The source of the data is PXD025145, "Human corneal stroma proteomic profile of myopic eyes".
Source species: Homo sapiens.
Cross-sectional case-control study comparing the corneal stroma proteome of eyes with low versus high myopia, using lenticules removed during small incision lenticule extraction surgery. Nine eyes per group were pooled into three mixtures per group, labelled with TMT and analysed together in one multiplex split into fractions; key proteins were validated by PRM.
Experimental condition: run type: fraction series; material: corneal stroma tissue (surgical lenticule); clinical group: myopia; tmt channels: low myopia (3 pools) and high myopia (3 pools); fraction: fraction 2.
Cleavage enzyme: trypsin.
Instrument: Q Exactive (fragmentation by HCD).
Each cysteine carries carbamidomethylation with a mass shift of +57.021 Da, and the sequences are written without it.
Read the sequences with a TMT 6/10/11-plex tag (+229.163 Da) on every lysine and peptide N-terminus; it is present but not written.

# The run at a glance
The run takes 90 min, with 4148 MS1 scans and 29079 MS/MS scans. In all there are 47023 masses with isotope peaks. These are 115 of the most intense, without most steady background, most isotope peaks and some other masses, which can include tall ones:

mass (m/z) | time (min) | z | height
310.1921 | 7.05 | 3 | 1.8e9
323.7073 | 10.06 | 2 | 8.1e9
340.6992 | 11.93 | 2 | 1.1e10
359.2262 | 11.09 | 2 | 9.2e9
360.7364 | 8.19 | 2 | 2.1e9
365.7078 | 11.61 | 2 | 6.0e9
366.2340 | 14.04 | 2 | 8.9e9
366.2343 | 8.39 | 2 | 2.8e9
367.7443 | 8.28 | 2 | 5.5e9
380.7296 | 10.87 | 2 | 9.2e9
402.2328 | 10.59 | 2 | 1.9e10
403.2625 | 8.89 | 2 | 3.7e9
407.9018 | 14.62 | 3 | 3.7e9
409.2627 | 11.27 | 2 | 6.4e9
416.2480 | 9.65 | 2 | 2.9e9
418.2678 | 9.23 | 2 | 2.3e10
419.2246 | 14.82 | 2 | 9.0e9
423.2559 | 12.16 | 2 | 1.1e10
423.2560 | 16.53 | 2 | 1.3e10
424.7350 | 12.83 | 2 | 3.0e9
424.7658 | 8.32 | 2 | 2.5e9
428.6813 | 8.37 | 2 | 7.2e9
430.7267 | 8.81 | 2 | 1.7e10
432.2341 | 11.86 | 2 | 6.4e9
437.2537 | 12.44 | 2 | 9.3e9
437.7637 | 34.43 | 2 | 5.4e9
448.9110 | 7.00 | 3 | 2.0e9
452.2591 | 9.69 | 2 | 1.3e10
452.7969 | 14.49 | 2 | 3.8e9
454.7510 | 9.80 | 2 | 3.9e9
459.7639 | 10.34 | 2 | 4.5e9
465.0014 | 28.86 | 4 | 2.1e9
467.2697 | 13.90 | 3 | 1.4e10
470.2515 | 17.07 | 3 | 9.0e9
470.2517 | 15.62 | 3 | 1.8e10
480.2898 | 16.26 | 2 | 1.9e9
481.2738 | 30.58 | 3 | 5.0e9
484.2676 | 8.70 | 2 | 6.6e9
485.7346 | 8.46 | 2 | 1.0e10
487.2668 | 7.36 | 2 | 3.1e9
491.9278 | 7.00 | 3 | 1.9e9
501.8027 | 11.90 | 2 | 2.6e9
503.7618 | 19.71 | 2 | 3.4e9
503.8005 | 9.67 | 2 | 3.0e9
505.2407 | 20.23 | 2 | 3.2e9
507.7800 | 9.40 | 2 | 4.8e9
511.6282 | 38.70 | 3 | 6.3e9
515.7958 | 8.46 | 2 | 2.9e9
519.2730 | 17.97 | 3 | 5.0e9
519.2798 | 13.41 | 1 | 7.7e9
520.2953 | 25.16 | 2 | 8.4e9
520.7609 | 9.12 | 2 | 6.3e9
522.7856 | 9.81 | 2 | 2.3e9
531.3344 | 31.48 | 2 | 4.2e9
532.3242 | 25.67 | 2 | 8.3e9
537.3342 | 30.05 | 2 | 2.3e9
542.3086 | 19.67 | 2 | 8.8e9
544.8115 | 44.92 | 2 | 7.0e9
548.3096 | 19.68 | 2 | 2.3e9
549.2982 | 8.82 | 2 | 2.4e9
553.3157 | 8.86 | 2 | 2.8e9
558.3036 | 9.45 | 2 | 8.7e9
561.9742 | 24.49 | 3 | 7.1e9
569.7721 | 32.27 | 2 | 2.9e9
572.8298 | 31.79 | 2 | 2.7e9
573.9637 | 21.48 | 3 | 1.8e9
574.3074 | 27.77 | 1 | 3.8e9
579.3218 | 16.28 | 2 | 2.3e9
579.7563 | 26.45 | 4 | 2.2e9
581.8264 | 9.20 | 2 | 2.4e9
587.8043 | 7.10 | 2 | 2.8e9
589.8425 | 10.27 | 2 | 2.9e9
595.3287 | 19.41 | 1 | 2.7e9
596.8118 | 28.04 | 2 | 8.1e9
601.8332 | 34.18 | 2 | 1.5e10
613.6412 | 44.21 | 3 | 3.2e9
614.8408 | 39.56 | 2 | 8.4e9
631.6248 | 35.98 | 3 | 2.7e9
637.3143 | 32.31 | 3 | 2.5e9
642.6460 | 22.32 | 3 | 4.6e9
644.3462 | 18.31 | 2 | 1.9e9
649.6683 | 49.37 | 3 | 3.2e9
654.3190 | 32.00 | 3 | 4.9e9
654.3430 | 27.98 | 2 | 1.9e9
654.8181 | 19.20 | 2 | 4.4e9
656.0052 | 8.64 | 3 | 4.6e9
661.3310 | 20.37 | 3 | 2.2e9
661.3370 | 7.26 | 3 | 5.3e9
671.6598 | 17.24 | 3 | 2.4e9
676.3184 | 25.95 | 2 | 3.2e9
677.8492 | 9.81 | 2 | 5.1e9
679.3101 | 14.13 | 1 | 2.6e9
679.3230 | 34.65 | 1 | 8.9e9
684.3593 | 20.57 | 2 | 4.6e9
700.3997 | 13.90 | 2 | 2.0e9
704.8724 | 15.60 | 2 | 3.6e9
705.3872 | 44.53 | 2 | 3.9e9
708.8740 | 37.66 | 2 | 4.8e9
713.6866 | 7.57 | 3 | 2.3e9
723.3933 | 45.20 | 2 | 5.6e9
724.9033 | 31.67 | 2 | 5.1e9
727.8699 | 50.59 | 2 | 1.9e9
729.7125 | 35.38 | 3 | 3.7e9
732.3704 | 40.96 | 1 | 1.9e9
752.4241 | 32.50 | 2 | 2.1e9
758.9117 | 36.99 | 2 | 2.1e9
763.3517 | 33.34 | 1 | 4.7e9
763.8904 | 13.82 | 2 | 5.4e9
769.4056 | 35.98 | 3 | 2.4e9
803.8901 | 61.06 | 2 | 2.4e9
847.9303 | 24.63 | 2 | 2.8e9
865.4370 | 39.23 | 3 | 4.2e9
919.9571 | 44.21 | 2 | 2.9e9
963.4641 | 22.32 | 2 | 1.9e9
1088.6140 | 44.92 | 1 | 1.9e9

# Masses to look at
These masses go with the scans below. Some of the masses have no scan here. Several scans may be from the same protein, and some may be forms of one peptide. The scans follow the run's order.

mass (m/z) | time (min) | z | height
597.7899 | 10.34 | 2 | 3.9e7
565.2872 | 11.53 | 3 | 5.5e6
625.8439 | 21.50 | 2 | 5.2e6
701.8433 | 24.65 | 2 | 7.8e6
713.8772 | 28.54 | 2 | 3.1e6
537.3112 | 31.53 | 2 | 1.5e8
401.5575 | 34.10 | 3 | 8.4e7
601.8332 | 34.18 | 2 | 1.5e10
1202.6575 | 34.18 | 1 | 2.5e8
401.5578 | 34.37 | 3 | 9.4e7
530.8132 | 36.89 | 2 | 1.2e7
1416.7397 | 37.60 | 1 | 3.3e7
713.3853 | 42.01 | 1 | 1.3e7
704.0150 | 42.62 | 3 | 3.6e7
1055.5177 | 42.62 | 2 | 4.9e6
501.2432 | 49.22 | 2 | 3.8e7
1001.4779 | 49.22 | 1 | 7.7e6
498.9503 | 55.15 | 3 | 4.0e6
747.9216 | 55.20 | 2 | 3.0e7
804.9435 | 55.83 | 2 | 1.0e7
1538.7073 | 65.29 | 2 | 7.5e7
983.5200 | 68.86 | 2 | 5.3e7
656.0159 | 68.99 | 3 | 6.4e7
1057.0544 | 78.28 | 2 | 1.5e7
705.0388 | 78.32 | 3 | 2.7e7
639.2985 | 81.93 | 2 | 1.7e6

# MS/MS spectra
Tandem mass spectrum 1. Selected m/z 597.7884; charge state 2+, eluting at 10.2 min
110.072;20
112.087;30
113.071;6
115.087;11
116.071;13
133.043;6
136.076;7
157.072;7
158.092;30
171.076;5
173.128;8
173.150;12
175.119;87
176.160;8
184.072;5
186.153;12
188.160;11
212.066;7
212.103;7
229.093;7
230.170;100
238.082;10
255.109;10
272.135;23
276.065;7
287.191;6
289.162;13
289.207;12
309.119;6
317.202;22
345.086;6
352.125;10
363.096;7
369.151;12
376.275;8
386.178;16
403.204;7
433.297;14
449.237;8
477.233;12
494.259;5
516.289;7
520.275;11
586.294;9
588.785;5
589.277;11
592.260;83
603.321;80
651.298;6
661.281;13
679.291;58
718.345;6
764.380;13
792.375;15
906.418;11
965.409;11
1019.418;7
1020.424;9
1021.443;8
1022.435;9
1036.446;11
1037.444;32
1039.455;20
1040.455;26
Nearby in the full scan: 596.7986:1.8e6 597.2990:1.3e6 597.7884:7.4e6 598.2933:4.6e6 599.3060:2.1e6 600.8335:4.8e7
Fragment assignments: 175.119 = y1; 289.162 = y2; 403.204 = y3; 516.289 = y4; 603.321 = y5; 718.345 = y6; 317.202 = b1; 477.233 = b2; 592.260 = b3; 679.291 = b4; 792.375 = b5; 906.418 = b6; 158.092 = y1-17; 272.135 = y2-17; 386.178 = y3-17; 586.294 = y5-17; 661.281 = b4-18; 289.207 = a1; 449.237 = a2; 651.298 = a4; 764.380 = a5; 588.785 = parent-18^2+; 589.277 = parent-17^2+; 229.093 = internal NN; 276.065 = internal CD; 345.086 = internal CDS-18; 363.096 = internal CDS; 112.087 = imm. R-17; 133.043 = imm. C(cam); 230.170 = intact tag
Putative IDs:
1) SCDSLNNR 99%
Source protein: Thrombospondin-1 (THBS1, P07996)

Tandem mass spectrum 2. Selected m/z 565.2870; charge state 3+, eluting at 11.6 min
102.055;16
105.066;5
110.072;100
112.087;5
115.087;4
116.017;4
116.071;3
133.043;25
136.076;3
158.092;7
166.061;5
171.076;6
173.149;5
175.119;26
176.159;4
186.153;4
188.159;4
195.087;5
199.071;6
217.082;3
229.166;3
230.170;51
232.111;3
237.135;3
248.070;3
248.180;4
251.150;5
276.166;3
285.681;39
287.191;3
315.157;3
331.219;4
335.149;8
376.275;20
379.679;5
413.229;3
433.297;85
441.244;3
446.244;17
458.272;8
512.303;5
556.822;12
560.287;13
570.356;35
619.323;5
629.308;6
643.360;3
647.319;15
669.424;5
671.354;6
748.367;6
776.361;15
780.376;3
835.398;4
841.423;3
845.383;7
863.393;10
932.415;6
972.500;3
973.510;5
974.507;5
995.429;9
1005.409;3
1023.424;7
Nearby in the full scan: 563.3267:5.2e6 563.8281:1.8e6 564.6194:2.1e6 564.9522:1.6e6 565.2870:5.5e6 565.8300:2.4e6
Fragment assignments: 376.275 = y1; 433.297 = y2; 570.356 = y3; 285.681 = y3^2+; 669.424 = y4; 331.219 = b1; 446.244 = b2; 560.287 = b3; 647.319 = b4; 776.361 = b5; 863.393 = b6; 1023.424 = b7; 629.308 = b4-18; 845.383 = b6-18; 1005.409 = b7-18; 619.323 = a4; 748.367 = a5; 835.398 = a6; 995.429 = a7; 195.087 = internal HG; 199.071 = internal SE-18; 217.082 = internal SE; 237.135 = internal VH; 248.070 = internal SC; 102.055 = imm. E; 110.072 = imm. H; 133.043 = imm. C(cam); 230.170 = intact tag
Putative IDs:
1) TDNSESCVHGK at M+2 99%
Source protein: Ectonucleotide pyrophosphatase/phosphodiesterase family member 1 (ENPP1, P22413)

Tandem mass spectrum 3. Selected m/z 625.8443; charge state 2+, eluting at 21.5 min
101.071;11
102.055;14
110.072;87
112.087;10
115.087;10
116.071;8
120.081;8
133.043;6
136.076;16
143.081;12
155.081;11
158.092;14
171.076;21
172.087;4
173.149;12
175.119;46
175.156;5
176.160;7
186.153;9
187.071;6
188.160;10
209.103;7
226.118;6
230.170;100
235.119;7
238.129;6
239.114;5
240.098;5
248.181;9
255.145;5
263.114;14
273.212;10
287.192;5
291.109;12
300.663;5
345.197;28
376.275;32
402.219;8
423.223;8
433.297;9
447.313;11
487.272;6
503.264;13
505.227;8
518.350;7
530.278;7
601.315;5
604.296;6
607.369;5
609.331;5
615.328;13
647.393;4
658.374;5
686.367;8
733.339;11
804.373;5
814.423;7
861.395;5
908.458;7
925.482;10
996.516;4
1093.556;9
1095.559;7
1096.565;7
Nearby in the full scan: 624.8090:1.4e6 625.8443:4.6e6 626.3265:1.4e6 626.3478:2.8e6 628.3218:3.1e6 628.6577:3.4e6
Fragment assignments: 376.275 = y1; 447.313 = y2; 518.350 = y3; 647.393 = y4; 345.197 = b1; 505.227 = b2; 604.296 = b3; 733.339 = b4; 804.373 = b5; 102.055 = imm. E; 133.043 = imm. C(cam); 230.170 = intact tag
Putative IDs:
1) DCVEAAK 90%
Source protein: Vigilin (HDLBP, Q00341)

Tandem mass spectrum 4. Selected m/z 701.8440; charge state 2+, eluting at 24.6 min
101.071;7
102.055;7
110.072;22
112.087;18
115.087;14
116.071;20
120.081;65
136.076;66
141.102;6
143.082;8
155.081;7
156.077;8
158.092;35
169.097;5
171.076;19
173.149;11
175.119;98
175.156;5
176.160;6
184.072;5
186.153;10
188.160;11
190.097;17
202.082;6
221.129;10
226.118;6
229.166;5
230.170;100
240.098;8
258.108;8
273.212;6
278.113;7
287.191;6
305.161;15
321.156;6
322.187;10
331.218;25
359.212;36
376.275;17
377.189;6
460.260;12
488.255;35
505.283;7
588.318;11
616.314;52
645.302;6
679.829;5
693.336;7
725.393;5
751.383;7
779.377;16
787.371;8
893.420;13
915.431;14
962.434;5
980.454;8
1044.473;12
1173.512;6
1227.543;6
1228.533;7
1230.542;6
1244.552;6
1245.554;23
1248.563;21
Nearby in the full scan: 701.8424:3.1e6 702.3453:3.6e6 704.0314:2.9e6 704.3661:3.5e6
Fragment assignments: 175.119 = y1; 322.187 = y2; 787.371 = y6; 915.431 = y7; 1044.473 = y8; 359.212 = b1; 488.255 = b2; 616.314 = b3; 779.377 = b4; 893.420 = b5; 980.454 = b6; 158.092 = y1-17; 305.161 = y2-17; 962.434 = b6-18; 331.218 = a1; 460.260 = a2; 588.318 = a3; 751.383 = a4; 693.336 = parent-17^2+; 184.072 = internal NS-18; 202.082 = internal NS; 240.098 = internal EQ-18; 258.108 = internal EQ; 278.113 = internal YN; 101.071 = imm. Q; 102.055 = imm. E; 112.087 = imm. R-17; 120.081 = imm. F; 136.076 = imm. Y; 230.170 = intact tag
Putative IDs:
1) EEQYNSTFR 99%
Source protein: Immunoglobulin heavy constant gamma 3 (IGHG3, P01860)

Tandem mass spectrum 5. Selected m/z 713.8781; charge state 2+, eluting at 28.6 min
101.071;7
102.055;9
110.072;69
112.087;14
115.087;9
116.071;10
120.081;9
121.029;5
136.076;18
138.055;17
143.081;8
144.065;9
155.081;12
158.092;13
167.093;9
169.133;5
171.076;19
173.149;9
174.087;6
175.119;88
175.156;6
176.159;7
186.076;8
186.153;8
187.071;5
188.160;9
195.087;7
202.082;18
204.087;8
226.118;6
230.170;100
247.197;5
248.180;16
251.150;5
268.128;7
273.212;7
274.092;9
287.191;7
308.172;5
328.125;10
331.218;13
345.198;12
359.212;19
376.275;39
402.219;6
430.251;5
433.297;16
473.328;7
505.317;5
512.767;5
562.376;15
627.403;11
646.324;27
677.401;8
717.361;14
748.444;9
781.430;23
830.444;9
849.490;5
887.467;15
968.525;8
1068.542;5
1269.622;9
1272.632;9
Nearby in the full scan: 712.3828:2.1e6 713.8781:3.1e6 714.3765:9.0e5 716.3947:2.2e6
Fragment assignments: 175.119 = y1; 781.430 = y7; 1068.542 = y10; 359.212 = b1; 430.251 = b2; 646.324 = b4; 717.361 = b5; 830.444 = b6; 887.467 = b7; 512.767 = b8^2+; 158.092 = y1-17; 331.218 = a1; 308.172 = internal IGH; 102.055 = imm. E; 110.072 = imm. H; 112.087 = imm. R-17; 230.170 = intact tag
Putative IDs:
1) EATDAIGHLDR 99%
Source protein: Interleukin enhancer-binding factor 3 (ILF3, Q12906)

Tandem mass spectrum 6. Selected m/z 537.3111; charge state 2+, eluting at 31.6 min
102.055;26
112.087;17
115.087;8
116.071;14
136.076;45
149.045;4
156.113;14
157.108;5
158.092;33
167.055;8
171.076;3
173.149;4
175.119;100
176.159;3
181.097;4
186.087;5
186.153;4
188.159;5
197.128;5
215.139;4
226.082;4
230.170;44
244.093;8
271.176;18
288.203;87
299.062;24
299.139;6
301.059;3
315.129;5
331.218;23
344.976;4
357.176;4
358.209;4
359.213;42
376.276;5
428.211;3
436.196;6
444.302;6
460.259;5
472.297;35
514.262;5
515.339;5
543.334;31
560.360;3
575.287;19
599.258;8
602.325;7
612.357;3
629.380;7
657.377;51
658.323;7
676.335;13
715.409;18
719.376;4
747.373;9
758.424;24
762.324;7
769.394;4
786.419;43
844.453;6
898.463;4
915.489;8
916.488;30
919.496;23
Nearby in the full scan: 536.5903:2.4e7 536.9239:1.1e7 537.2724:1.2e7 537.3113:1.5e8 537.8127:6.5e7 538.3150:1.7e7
Fragment assignments: 175.119 = y1; 288.203 = y2; 602.325 = y5; 715.409 = y6; 358.209 = y6^2+; 359.213 = b1; 472.297 = b2; 543.334 = b3; 657.377 = b4; 786.419 = b5; 157.108 = y1-18; 158.092 = y1-17; 271.176 = y2-17; 514.262 = y4-17; 769.394 = b5-17; 331.218 = a1; 444.302 = a2; 515.339 = a3; 629.380 = a4; 758.424 = a5; 186.087 = internal AN; 226.082 = internal NE-18; 244.093 = internal NE; 315.129 = internal ANE; 357.176 = internal NEL; 428.211 = internal LANE; 102.055 = imm. E; 112.087 = imm. R-17; 230.170 = intact tag
Putative IDs:
1) ELANELR 90%
2) ELANEIR 10%
I/L variants: identical fragment masses.
Source protein: Thrombospondin-1 (THBS1, P07996) (or a close relative)

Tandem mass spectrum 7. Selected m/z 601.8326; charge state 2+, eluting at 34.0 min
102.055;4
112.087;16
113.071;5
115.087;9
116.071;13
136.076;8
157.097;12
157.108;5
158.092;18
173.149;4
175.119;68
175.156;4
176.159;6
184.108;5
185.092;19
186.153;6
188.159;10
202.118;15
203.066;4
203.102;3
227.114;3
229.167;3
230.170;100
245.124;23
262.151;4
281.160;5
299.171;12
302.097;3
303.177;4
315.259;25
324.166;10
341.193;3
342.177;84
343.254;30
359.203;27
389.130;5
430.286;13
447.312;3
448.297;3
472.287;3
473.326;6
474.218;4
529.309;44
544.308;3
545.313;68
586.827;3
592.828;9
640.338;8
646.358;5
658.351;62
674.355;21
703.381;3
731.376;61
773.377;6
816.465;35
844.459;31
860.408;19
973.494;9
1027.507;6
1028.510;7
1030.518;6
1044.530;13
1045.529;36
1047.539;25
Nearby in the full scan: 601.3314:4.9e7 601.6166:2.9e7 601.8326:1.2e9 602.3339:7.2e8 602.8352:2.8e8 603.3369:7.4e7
Fragment assignments: 175.119 = y1; 262.151 = y2; 359.203 = y3; 472.287 = y4; 529.309 = y5; 658.351 = y6; 773.377 = y7; 860.408 = y8; 343.254 = b1; 430.286 = b2; 545.313 = b3; 674.355 = b4; 731.376 = b5; 844.459 = b6; 157.108 = y1-18; 158.092 = y1-17; 245.124 = y2-17; 341.193 = y3-18; 342.177 = y3-17; 640.338 = y6-18; 315.259 = a1; 646.358 = a4; 703.381 = a5; 816.465 = a6; 592.828 = parent-18^2+; 157.097 = internal PS-28; 185.092 = internal PS; 203.066 = internal SD; 302.097 = internal DEG; 389.130 = internal SDEG; 102.055 = imm. E; 112.087 = imm. R-17; 230.170 = intact tag
Putative IDs:
1) LSDEGLPSR 99%
Source protein: Keratocan (KERA, O60938)

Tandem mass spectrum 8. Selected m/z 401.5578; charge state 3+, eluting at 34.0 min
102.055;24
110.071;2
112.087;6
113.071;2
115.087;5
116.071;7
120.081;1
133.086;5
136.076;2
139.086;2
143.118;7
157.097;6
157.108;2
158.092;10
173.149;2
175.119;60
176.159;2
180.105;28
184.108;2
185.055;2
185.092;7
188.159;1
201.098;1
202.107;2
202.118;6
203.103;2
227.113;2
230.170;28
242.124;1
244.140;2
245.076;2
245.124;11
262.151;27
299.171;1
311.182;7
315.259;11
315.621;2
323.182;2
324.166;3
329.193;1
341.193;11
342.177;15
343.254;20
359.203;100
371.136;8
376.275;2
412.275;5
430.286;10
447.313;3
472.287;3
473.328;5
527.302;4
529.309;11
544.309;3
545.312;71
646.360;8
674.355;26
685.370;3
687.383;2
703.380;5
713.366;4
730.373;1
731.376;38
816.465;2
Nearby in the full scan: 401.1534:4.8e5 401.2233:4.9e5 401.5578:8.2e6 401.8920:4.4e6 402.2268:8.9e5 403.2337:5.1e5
Same neutral mass as scan 7, in a different charge state and at about the same time. The peaks in common include that scan's b3, b4, b5, y1, y2, y3, y4 and y5.
Fragment assignments: 175.119 = y1; 262.151 = y2; 359.203 = y3; 180.105 = y3^2+; 472.287 = y4; 529.309 = y5; 343.254 = b1; 430.286 = b2; 545.312 = b3; 674.355 = b4; 731.376 = b5; 157.108 = y1-18; 158.092 = y1-17; 244.140 = y2-18; 245.124 = y2-17; 341.193 = y3-18; 342.177 = y3-17; 412.275 = b2-18; 527.302 = b3-18; 713.366 = b5-18; 315.259 = a1; 646.360 = a4; 703.380 = a5; 157.097 = internal PS-28; 185.092 = internal PS; 245.076 = internal DE; 102.055 = imm. E; 112.087 = imm. R-17; 230.170 = intact tag
Putative IDs:
1) LSDEGLPSR 99%
Source protein: Keratocan (KERA, O60938)

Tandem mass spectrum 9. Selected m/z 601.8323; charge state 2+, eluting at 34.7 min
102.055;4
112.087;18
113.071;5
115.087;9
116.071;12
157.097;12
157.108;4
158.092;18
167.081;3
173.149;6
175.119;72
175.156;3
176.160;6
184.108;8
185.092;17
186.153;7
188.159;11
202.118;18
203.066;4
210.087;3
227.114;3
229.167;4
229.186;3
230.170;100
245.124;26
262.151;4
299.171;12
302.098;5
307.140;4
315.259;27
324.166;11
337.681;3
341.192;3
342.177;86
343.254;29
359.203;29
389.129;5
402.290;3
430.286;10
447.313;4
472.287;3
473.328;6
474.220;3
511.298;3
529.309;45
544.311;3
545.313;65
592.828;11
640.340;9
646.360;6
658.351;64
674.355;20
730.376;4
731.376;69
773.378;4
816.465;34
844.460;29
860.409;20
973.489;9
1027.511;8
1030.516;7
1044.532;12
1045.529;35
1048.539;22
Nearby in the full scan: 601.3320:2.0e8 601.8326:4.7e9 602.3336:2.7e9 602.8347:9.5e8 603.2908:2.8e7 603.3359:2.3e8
The same precursor as scan 7. Shared peaks include that scan's y1, y2, y3, y4, y5, y6, y7 and y8.
Fragment assignments: 175.119 = y1; 262.151 = y2; 359.203 = y3; 472.287 = y4; 529.309 = y5; 658.351 = y6; 773.378 = y7; 860.409 = y8; 343.254 = b1; 430.286 = b2; 545.313 = b3; 674.355 = b4; 731.376 = b5; 844.460 = b6; 157.108 = y1-18; 158.092 = y1-17; 245.124 = y2-17; 341.192 = y3-18; 342.177 = y3-17; 511.298 = y5-18; 640.340 = y6-18; 315.259 = a1; 402.290 = a2; 646.360 = a4; 816.465 = a6; 592.828 = parent-18^2+; 157.097 = internal PS-28; 167.081 = internal PS-18; 185.092 = internal PS; 203.066 = internal SD; 302.098 = internal DEG; 389.129 = internal SDEG; 102.055 = imm. E; 112.087 = imm. R-17; 230.170 = intact tag
Putative IDs:
1) LSDEGLPSR 99%
Source protein: Keratocan (KERA, O60938)

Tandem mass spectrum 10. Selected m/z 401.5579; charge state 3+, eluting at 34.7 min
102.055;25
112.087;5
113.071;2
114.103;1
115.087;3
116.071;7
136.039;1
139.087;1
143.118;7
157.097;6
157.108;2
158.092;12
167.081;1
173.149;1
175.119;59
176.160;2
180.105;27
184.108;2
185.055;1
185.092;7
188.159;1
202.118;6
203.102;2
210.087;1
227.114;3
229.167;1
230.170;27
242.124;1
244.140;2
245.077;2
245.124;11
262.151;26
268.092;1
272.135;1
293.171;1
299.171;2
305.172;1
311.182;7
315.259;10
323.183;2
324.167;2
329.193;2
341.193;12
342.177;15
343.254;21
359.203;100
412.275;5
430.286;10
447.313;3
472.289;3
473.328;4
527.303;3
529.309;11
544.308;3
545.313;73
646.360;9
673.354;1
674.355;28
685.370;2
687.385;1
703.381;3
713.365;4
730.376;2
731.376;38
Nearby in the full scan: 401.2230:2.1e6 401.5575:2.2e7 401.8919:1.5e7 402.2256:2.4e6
The same precursor as scan 8. The peaks in common include scan 8's b4, b5, y1, y2, y3, y3^2+, y4 and y5.
Fragment assignments: 175.119 = y1; 262.151 = y2; 359.203 = y3; 180.105 = y3^2+; 472.289 = y4; 529.309 = y5; 343.254 = b1; 430.286 = b2; 545.313 = b3; 674.355 = b4; 731.376 = b5; 157.108 = y1-18; 158.092 = y1-17; 244.140 = y2-18; 245.124 = y2-17; 341.193 = y3-18; 342.177 = y3-17; 412.275 = b2-18; 527.303 = b3-18; 713.365 = b5-18; 315.259 = a1; 646.360 = a4; 703.381 = a5; 157.097 = internal PS-28; 167.081 = internal PS-18; 185.092 = internal PS; 245.077 = internal DE; 102.055 = imm. E; 112.087 = imm. R-17; 230.170 = intact tag
Putative IDs:
1) LSDEGLPSR 99%
Source protein: Keratocan (KERA, O60938)

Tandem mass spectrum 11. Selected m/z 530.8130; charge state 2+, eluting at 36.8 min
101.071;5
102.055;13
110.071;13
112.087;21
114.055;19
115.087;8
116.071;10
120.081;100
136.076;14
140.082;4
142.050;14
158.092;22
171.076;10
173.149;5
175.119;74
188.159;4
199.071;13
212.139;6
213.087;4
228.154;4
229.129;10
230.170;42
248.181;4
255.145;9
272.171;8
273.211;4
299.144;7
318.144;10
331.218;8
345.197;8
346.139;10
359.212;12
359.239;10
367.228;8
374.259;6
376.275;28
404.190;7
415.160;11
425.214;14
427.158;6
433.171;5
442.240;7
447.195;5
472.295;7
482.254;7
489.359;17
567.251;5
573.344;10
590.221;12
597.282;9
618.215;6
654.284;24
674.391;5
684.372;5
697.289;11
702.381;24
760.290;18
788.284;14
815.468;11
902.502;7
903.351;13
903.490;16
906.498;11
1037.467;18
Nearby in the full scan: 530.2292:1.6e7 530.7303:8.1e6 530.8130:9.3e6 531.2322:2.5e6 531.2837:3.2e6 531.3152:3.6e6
Fragment assignments: 175.119 = y1; 359.239 = y3; 359.212 = b1; 472.295 = b2; 573.344 = b3; 702.381 = b4; 815.468 = b5; 158.092 = y1-17; 229.129 = y2-17; 684.372 = b4-18; 331.218 = a1; 674.391 = a4; 102.055 = imm. E; 112.087 = imm. R-17; 230.170 = intact tag
Putative IDs:
1) ELTELAR 98%
Source protein: Fatty acid CoA ligase Acsl3 (ACSL3, O95573)

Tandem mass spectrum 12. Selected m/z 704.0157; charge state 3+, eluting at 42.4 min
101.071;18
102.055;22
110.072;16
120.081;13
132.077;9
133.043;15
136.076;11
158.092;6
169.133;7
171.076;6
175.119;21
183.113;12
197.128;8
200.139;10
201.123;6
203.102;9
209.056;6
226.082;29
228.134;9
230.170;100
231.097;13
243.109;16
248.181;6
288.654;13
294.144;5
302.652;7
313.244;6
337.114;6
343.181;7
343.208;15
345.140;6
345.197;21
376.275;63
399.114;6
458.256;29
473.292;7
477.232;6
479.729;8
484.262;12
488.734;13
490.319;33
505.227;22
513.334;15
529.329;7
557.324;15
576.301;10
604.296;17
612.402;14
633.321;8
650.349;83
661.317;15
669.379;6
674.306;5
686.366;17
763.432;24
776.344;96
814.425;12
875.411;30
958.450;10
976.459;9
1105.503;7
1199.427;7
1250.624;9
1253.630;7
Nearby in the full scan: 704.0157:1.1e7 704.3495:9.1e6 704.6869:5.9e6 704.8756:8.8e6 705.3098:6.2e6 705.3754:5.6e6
Fragment assignments: 376.275 = y1; 490.319 = y2; 650.349 = y3; 763.432 = y4; 345.197 = b1; 505.227 = b2; 604.296 = b3; 661.317 = b4; 776.344 = b5; 875.411 = b6; 976.459 = b7; 1105.503 = b8; 473.292 = y2-17; 633.321 = y3-17; 958.450 = b7-18; 477.232 = a2; 576.301 = a3; 183.113 = internal VT-18; 201.123 = internal VT; 203.102 = internal TE-28; 231.097 = internal TE; 243.109 = internal NQ; 345.140 = internal TEN; 101.071 = imm. Q; 102.055 = imm. E; 133.043 = imm. C(cam); 230.170 = intact tag
Putative IDs:
1) DCVGDVTENQICNK 99%
Source protein: Thrombospondin-1 (THBS1, P07996)

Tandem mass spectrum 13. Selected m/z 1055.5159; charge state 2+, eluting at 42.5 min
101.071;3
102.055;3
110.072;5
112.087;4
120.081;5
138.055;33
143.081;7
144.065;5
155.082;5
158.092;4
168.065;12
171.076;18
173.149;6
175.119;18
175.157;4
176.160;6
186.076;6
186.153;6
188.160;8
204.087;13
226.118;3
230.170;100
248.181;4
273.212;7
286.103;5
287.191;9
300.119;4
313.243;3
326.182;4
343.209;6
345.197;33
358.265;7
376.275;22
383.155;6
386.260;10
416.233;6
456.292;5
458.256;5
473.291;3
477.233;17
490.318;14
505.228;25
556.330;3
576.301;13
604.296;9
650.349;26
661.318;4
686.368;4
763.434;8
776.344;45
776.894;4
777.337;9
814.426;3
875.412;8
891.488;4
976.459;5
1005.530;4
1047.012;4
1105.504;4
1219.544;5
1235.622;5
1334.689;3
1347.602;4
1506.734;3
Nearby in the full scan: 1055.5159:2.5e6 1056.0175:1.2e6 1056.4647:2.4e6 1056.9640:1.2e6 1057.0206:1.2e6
The same neutral mass as scan 12, in a different charge state and at about the same time. The peaks in common include that scan's b5, b6, b7, b8, y1, y2, y3 and y4.
Fragment assignments: 376.275 = y1; 490.318 = y2; 650.349 = y3; 763.434 = y4; 891.488 = y5; 1005.530 = y6; 1235.622 = y8; 1334.689 = y9; 1506.734 = y11; 345.197 = b1; 505.228 = b2; 604.296 = b3; 661.318 = b4; 776.344 = b5; 875.412 = b6; 976.459 = b7; 1105.504 = b8; 1219.544 = b9; 1347.602 = b10; 358.265 = y1-18; 473.291 = y2-17; 477.233 = a2; 576.301 = a3; 1047.012 = parent-17^2+; 101.071 = imm. Q; 102.055 = imm. E; 230.170 = intact tag
Putative IDs:
1) DCVGDVTENQICNK 99%
Source protein: Thrombospondin-1 (THBS1, P07996)

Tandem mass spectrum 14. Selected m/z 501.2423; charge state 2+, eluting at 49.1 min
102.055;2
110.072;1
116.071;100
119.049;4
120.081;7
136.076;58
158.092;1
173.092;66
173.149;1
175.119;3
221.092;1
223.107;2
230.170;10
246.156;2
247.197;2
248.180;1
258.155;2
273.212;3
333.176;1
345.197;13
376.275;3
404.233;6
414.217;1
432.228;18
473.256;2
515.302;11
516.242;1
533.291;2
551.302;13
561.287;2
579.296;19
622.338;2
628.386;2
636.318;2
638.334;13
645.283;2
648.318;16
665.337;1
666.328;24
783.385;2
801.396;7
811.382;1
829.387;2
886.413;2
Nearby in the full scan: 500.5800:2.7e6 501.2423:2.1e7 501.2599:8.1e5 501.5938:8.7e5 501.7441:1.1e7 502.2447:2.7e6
Fragment assignments: 116.071 = y1; 173.092 = y2; 345.197 = b1; 432.228 = b2; 579.296 = b3; 666.328 = b4; 829.387 = b5; 886.413 = b6; 414.217 = b2-18; 561.287 = b3-18; 648.318 = b4-18; 811.382 = b5-18; 404.233 = a2; 551.302 = a3; 638.334 = a4; 801.396 = a5; 221.092 = internal YG; 120.081 = imm. F; 136.076 = imm. Y; 230.170 = intact tag
Putative IDs:
1) DSFSYGP 99%
Source protein: Keratocan (KERA, O60938)

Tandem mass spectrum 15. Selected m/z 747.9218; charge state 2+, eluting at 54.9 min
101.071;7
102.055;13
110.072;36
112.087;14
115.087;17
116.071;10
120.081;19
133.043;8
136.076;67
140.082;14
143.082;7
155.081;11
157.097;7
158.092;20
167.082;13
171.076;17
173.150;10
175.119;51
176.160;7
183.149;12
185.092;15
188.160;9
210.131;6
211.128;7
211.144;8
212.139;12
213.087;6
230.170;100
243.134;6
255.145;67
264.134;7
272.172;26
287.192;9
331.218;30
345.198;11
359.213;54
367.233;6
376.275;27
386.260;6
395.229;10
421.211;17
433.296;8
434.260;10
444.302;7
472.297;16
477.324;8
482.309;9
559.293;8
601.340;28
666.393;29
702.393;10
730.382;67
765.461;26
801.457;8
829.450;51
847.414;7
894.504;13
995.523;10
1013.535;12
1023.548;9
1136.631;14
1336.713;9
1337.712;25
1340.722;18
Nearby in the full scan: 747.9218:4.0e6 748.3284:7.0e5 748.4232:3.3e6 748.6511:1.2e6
Fragment assignments: 175.119 = y1; 272.172 = y2; 482.309 = y4; 666.393 = y6; 765.461 = y7; 894.504 = y8; 1023.548 = y9; 1136.631 = y10; 359.213 = b1; 472.297 = b2; 601.340 = b3; 730.382 = b4; 829.450 = b5; 1013.535 = b7; 158.092 = y1-17; 255.145 = y2-17; 995.523 = b7-18; 331.218 = a1; 444.302 = a2; 801.457 = a5; 157.097 = internal PS-28; 167.082 = internal PS-18; 183.149 = internal PL-28; 185.092 = internal PS; 211.144 = internal PL; 243.134 = internal LE; 395.229 = internal PSPL; 102.055 = imm. E; 112.087 = imm. R-17; 230.170 = intact tag
Putative IDs:
1) ELEEVPSPLPR 99%
Source protein: Keratocan (KERA, O60938)

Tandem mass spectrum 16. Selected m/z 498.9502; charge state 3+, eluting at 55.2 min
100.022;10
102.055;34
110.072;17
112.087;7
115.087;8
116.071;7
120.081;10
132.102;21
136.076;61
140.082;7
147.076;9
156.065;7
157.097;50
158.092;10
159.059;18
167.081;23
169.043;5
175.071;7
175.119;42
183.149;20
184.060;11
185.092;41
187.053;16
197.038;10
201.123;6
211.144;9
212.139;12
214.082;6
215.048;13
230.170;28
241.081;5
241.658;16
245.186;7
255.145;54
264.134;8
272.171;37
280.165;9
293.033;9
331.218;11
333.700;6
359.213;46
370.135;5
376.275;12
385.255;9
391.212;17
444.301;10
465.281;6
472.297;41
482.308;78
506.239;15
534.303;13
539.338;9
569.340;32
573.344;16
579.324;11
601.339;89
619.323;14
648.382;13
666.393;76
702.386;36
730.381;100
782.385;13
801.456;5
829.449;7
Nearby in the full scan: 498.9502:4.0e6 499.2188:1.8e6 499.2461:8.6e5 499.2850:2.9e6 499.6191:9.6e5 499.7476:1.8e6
The same neutral mass as scan 15, in a different charge state and at about the same time. Recurring here: that scan's b2, b3, b4, b5, y1, y2, y4 and y6.
Fragment assignments: 175.119 = y1; 272.171 = y2; 385.255 = y3; 482.308 = y4; 241.658 = y4^2+; 569.340 = y5; 666.393 = y6; 333.700 = y6^2+; 359.213 = b1; 472.297 = b2; 601.339 = b3; 730.381 = b4; 829.449 = b5; 158.092 = y1-17; 255.145 = y2-17; 465.281 = y4-17; 648.382 = y6-18; 331.218 = a1; 444.301 = a2; 573.344 = a3; 702.386 = a4; 801.456 = a5; 157.097 = internal PS-28; 167.081 = internal PS-18; 183.149 = internal PL-28; 185.092 = internal PS; 211.144 = internal PL; 102.055 = imm. E; 112.087 = imm. R-17; 230.170 = intact tag
Putative IDs:
1) ELEEVPSPLPR 99%
Source protein: Keratocan (KERA, O60938)

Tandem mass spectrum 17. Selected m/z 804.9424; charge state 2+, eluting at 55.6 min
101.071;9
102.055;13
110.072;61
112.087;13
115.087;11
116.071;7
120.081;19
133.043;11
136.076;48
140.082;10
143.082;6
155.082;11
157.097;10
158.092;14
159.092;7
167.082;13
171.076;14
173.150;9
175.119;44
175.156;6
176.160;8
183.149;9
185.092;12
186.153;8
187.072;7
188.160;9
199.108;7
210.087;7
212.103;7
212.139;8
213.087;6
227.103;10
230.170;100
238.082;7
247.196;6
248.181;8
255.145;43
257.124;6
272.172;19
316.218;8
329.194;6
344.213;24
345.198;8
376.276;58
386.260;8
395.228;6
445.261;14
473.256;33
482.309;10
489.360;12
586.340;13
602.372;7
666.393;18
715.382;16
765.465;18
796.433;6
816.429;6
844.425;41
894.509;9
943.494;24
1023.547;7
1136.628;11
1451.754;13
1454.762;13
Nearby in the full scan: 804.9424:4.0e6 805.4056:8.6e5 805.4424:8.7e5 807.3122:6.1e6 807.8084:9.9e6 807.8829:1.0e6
Relative to scan 15, the neutral mass is about 114.04 Da heavier. Shared peaks include scan 15's y1, y2, y4, y6, y7, y8, y9 and y10. Shifted by that mass: that scan's b1 to 473.256 (b2 here), b2 to 586.340 (b3 here), b3 to 715.382 (b4 here), b4 to 844.425 (b5 here), b5 to 943.494 (b6 here).
Fragment assignments: 175.119 = y1; 272.172 = y2; 482.309 = y4; 666.393 = y6; 765.465 = y7; 894.509 = y8; 1023.547 = y9; 1136.628 = y10; 344.213 = b1; 473.256 = b2; 586.340 = b3; 715.382 = b4; 844.425 = b5; 943.494 = b6; 158.092 = y1-17; 255.145 = y2-17; 316.218 = a1; 445.261 = a2; 816.429 = a5; 796.433 = parent-17^2+; 395.228 = internal PSPL; 102.055 = imm. E; 112.087 = imm. R-17; 230.170 = intact tag
Putative IDs:
1) NELEEVPSPLPR 99%
Source protein: Keratocan (KERA, O60938)

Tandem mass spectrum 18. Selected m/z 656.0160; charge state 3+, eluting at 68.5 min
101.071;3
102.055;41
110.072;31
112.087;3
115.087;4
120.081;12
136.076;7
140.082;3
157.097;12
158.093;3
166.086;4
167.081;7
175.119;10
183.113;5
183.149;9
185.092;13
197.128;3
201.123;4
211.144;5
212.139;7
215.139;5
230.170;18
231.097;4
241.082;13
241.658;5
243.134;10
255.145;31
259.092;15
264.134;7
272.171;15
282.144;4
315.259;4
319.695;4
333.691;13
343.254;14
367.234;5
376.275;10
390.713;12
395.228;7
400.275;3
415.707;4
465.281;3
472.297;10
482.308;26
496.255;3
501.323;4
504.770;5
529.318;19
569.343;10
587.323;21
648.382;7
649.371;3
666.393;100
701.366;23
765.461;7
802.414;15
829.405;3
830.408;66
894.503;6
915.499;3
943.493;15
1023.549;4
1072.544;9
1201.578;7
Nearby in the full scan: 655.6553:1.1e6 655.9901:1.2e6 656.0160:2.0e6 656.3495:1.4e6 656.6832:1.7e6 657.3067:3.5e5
Against scan 17, this peptide measures about 357.16 Da heavier. Recurring here: that scan's y1, y2, y4, y6, y7, y8 and y9. Shifted by that mass: that scan's b1 to 701.366 (b4 here), b2 to 830.408 (b5 here), b3 to 943.493 (b6 here), b4 to 1072.544 (b7 here), b5 to 1201.578 (b8 here).
Fragment assignments: 175.119 = y1; 272.171 = y2; 482.308 = y4; 241.658 = y4^2+; 569.343 = y5; 666.393 = y6; 765.461 = y7; 894.503 = y8; 1023.549 = y9; 343.254 = b1; 472.297 = b2; 587.323 = b3; 701.366 = b4; 830.408 = b5; 943.493 = b6; 1072.544 = b7; 1201.578 = b8; 158.093 = y1-17; 255.145 = y2-17; 465.281 = y4-17; 648.382 = y6-18; 649.371 = y6-17; 315.259 = a1; 802.414 = a5; 915.499 = a6; 157.097 = internal PS-28; 167.081 = internal PS-18; 183.149 = internal PL-28; 185.092 = internal PS; 197.128 = internal VP; 211.144 = internal PL; 215.139 = internal EL-28; 231.097 = internal EE-28; 241.082 = internal EE-18; 243.134 = internal EL; 259.092 = internal EE; 264.134 = internal PSP-18; 282.144 = internal PSP; 395.228 = internal PSPL; 102.055 = imm. E; 112.087 = imm. R-17; 230.170 = intact tag
Putative IDs:
1) LEDNELEEVPSPLPR 99%
Source protein: Keratocan (KERA, O60938)

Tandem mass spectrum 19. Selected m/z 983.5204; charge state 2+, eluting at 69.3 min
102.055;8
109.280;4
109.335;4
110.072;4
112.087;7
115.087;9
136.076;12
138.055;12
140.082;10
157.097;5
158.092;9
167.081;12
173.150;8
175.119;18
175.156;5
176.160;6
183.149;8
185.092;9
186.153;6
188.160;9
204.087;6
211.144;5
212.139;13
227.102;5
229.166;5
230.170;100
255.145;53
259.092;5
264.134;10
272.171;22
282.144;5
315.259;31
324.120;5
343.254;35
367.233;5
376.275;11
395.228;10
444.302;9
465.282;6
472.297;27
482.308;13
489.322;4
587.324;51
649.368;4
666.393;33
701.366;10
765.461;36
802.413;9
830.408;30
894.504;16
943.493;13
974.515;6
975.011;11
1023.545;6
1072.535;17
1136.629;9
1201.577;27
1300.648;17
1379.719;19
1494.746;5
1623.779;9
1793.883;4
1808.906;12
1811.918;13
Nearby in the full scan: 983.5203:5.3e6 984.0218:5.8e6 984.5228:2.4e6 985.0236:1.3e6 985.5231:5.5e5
Same neutral mass as scan 18, at another charge. The peaks in common include that scan's b8, y1, y2, y4, y6, y7, y8 and y9.
Fragment assignments: 175.119 = y1; 272.171 = y2; 482.308 = y4; 666.393 = y6; 765.461 = y7; 894.504 = y8; 1023.545 = y9; 1136.629 = y10; 1379.719 = y12; 1494.746 = y13; 1623.779 = y14; 343.254 = b1; 472.297 = b2; 587.324 = b3; 701.366 = b4; 830.408 = b5; 943.493 = b6; 1072.535 = b7; 1201.577 = b8; 1300.648 = b9; 158.092 = y1-17; 255.145 = y2-17; 465.282 = y4-17; 649.368 = y6-17; 315.259 = a1; 444.302 = a2; 802.413 = a5; 974.515 = parent-18^2+; 975.011 = parent-17^2+; 157.097 = internal PS-28; 167.081 = internal PS-18; 183.149 = internal PL-28; 185.092 = internal PS; 211.144 = internal PL; 259.092 = internal EE; 264.134 = internal PSP-18; 282.144 = internal PSP; 395.228 = internal PSPL; 102.055 = imm. E; 112.087 = imm. R-17; 230.170 = intact tag
Putative IDs:
1) LEDNELEEVPSPLPR 99%
Source protein: Keratocan (KERA, O60938)

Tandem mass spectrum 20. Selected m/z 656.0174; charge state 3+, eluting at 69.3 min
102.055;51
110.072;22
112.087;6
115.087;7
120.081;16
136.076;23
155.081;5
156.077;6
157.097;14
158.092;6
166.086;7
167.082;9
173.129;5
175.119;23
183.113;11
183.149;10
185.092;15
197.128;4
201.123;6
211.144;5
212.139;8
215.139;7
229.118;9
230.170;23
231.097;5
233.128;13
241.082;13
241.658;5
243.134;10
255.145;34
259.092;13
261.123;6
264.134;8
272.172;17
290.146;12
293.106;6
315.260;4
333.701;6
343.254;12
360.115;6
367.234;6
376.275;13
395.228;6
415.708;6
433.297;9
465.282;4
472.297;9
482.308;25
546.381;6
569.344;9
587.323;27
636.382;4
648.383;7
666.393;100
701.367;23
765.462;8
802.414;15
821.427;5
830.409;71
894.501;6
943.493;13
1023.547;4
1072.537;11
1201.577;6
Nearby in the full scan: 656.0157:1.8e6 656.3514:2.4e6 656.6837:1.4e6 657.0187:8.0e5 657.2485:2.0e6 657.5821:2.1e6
The same neutral mass as scan 19, in a different charge state and at about the same time. Recurring here: scan 19's b8, y1, y2, y4, y6, y7, y8 and y9.
Fragment assignments: 175.119 = y1; 272.172 = y2; 482.308 = y4; 241.658 = y4^2+; 569.344 = y5; 666.393 = y6; 333.701 = y6^2+; 765.462 = y7; 894.501 = y8; 1023.547 = y9; 343.254 = b1; 472.297 = b2; 587.323 = b3; 701.367 = b4; 830.409 = b5; 943.493 = b6; 1072.537 = b7; 1201.577 = b8; 158.092 = y1-17; 255.145 = y2-17; 465.282 = y4-17; 648.383 = y6-18; 315.260 = a1; 802.414 = a5; 157.097 = internal PS-28; 167.082 = internal PS-18; 183.149 = internal PL-28; 185.092 = internal PS; 197.128 = internal VP; 201.123 = internal EV-28; 211.144 = internal PL; 215.139 = internal EL-28; 229.118 = internal EV; 231.097 = internal EE-28; 241.082 = internal EE-18; 243.134 = internal EL; 259.092 = internal EE; 395.228 = internal PSPL; 102.055 = imm. E; 112.087 = imm. R-17; 230.170 = intact tag
Putative IDs:
1) LEDNELEEVPSPLPR 99%
Source protein: Keratocan (KERA, O60938)

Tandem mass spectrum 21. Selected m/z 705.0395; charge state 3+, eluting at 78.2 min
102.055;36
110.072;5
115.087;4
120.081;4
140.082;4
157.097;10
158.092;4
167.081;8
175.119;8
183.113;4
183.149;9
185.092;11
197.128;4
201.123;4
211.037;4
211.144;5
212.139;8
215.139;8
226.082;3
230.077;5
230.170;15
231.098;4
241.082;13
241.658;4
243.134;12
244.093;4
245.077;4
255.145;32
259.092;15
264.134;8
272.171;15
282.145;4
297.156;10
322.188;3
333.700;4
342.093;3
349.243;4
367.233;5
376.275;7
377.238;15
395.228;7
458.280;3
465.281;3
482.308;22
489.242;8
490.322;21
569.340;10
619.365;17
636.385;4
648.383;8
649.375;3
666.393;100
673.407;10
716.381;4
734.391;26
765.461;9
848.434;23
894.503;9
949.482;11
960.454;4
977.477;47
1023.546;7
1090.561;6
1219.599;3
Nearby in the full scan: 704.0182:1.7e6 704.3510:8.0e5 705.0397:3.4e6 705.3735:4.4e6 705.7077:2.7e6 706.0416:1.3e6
Relative to scan 20, this peptide measures about 147.07 Da heavier. The peaks in common include that scan's y4, y4^2+, y5, y6, y6^2+, y7, y8 and y9. Moved by the same mass: scan 20's b1 to 490.322 (b2 here), b2 to 619.365 (b3 here), b3 to 734.391 (b4 here), b4 to 848.434 (b5 here), b5 to 977.477 (b6 here).
Fragment assignments: 175.119 = y1; 272.171 = y2; 482.308 = y4; 241.658 = y4^2+; 569.340 = y5; 666.393 = y6; 333.700 = y6^2+; 765.461 = y7; 894.503 = y8; 1023.546 = y9; 377.238 = b1; 490.322 = b2; 619.365 = b3; 734.391 = b4; 848.434 = b5; 977.477 = b6; 1090.561 = b7; 1219.599 = b8; 158.092 = y1-17; 255.145 = y2-17; 465.281 = y4-17; 648.383 = y6-18; 716.381 = b4-18; 960.454 = b6-17; 349.243 = a1; 949.482 = a6; 157.097 = internal PS-28; 167.081 = internal PS-18; 183.149 = internal PL-28; 185.092 = internal PS; 197.128 = internal VP; 211.144 = internal PL; 215.139 = internal LE-28; 226.082 = internal NE-18; 230.077 = internal DN; 231.098 = internal EE-28; 241.082 = internal EE-18; 243.134 = internal LE; 244.093 = internal NE; 245.077 = internal ED; 259.092 = internal EE; 264.134 = internal PSP-18; 282.145 = internal PSP; 395.228 = internal PSPL; 102.055 = imm. E; 120.081 = imm. F; 230.170 = intact tag
Putative IDs:
1) FLEDNELEEVPSPLPR 99%
Source protein: Keratocan (KERA, O60938)

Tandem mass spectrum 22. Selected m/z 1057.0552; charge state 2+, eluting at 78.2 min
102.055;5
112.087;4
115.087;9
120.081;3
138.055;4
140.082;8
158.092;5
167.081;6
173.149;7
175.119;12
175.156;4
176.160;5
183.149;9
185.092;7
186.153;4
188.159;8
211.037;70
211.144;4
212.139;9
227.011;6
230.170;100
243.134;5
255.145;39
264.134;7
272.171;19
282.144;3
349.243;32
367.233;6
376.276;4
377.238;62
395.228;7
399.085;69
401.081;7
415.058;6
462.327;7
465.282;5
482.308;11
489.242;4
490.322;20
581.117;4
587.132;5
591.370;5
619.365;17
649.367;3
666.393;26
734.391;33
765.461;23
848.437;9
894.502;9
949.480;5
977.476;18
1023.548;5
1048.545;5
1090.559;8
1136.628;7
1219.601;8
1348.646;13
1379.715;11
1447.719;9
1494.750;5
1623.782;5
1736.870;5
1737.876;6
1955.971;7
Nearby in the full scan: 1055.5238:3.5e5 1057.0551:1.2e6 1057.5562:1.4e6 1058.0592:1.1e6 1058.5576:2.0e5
The same neutral mass as scan 21, in a different charge state and at about the same time. Shared peaks include scan 21's b8, y1, y2, y4, y6, y7, y8 and y9.
Fragment assignments: 175.119 = y1; 272.171 = y2; 482.308 = y4; 666.393 = y6; 765.461 = y7; 894.502 = y8; 1023.548 = y9; 1136.628 = y10; 1379.715 = y12; 1494.750 = y13; 1623.782 = y14; 1736.870 = y15; 377.238 = b1; 490.322 = b2; 619.365 = b3; 734.391 = b4; 848.437 = b5; 977.476 = b6; 1090.559 = b7; 1219.601 = b8; 1348.646 = b9; 1447.719 = b10; 158.092 = y1-17; 255.145 = y2-17; 465.282 = y4-17; 649.367 = y6-17; 349.243 = a1; 462.327 = a2; 591.370 = a3; 949.480 = a6; 1048.545 = parent-17^2+; 167.081 = internal PS-18; 183.149 = internal PL-28; 185.092 = internal PS; 211.144 = internal PL; 243.134 = internal LE; 264.134 = internal PSP-18; 282.144 = internal PSP; 395.228 = internal PSPL; 102.055 = imm. E; 112.087 = imm. R-17; 120.081 = imm. F; 230.170 = intact tag; 1737.876 = y15 iso1
Putative IDs:
1) FLEDNELEEVPSPLPR 99%
Source protein: Keratocan (KERA, O60938)

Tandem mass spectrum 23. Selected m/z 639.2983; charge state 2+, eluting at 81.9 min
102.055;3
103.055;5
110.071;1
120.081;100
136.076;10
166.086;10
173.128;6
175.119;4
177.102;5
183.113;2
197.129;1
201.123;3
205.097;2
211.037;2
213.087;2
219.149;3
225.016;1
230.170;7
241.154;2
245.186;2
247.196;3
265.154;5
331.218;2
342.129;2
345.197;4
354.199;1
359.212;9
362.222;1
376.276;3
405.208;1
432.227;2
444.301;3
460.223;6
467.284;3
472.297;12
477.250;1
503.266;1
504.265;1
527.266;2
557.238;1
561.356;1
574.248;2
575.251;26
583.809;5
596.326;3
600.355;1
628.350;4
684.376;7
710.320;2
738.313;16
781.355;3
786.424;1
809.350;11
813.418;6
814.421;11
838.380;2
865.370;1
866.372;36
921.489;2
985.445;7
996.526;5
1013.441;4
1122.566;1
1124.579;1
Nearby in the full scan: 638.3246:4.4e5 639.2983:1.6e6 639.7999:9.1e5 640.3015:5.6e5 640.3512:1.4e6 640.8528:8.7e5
Fragment assignments: 166.086 = y1; 265.154 = y2; 345.197 = b1; 460.223 = b2; 575.251 = b3; 738.313 = b4; 809.350 = b5; 866.372 = b6; 1013.441 = b7; 557.238 = b3-18; 432.227 = a2; 710.320 = a4; 781.355 = a5; 838.380 = a6; 985.445 = a7; 177.102 = internal GF-28; 205.097 = internal GF; 120.081 = imm. F; 136.076 = imm. Y; 230.170 = intact tag
Putative IDs:
1) DDDYAGFVF 99%
Source protein: Thrombospondin-1 (THBS1, P07996) (or a close relative)

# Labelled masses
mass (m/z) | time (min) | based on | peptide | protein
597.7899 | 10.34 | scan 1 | SCDSLNNR | THBS1
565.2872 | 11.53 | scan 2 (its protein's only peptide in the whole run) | TDNSESCVHGK at M+2 | ENPP1 (rests on one peptide)
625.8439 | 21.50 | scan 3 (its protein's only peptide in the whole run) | DCVEAAK | HDLBP (rests on one peptide)
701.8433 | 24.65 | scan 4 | EEQYNSTFR | IGHG3
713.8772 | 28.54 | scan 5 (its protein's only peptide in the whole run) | EATDAIGHLDR | ILF3 (rests on one peptide)
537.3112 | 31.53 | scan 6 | ELANELR | THBS1 (or a close relative)
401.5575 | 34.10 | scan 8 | LSDEGLPSR | KERA
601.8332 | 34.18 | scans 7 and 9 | LSDEGLPSR | KERA
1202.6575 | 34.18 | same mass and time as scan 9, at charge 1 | LSDEGLPSR | KERA
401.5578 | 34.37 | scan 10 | LSDEGLPSR | KERA
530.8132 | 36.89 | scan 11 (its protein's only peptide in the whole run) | ELTELAR | ACSL3 (rests on one peptide)
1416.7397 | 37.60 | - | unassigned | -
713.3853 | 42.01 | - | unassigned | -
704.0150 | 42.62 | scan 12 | DCVGDVTENQICNK | THBS1
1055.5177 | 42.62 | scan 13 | DCVGDVTENQICNK | THBS1
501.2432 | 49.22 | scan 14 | DSFSYGP | KERA
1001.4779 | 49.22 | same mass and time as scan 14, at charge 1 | DSFSYGP | KERA
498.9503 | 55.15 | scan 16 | ELEEVPSPLPR | KERA
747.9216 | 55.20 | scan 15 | ELEEVPSPLPR | KERA
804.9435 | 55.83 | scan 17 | NELEEVPSPLPR | KERA
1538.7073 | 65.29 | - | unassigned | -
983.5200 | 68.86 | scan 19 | LEDNELEEVPSPLPR | KERA
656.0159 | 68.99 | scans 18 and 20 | LEDNELEEVPSPLPR | KERA
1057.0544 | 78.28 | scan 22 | FLEDNELEEVPSPLPR | KERA
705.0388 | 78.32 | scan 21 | FLEDNELEEVPSPLPR | KERA
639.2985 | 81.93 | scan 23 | DDDYAGFVF | THBS1 (or a close relative)

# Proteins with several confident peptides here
- Scans 1, 6, 12, 13 and 23: 4 peptides of Thrombospondin-1 (THBS1, P07996). These scans cover residues 307-313, 405-412, 530-543 and 1019-1027 of its 1170 residues. 2 of the peptides could also come from a close relative.
- Scans 7, 8, 9, 10, 14, 15, 16, 17, 18, 19, 20, 21 and 22: 6 peptides of Keratocan (KERA, O60938). These scans cover residues 127-142, 249-257 and 314-320 of its 352 residues.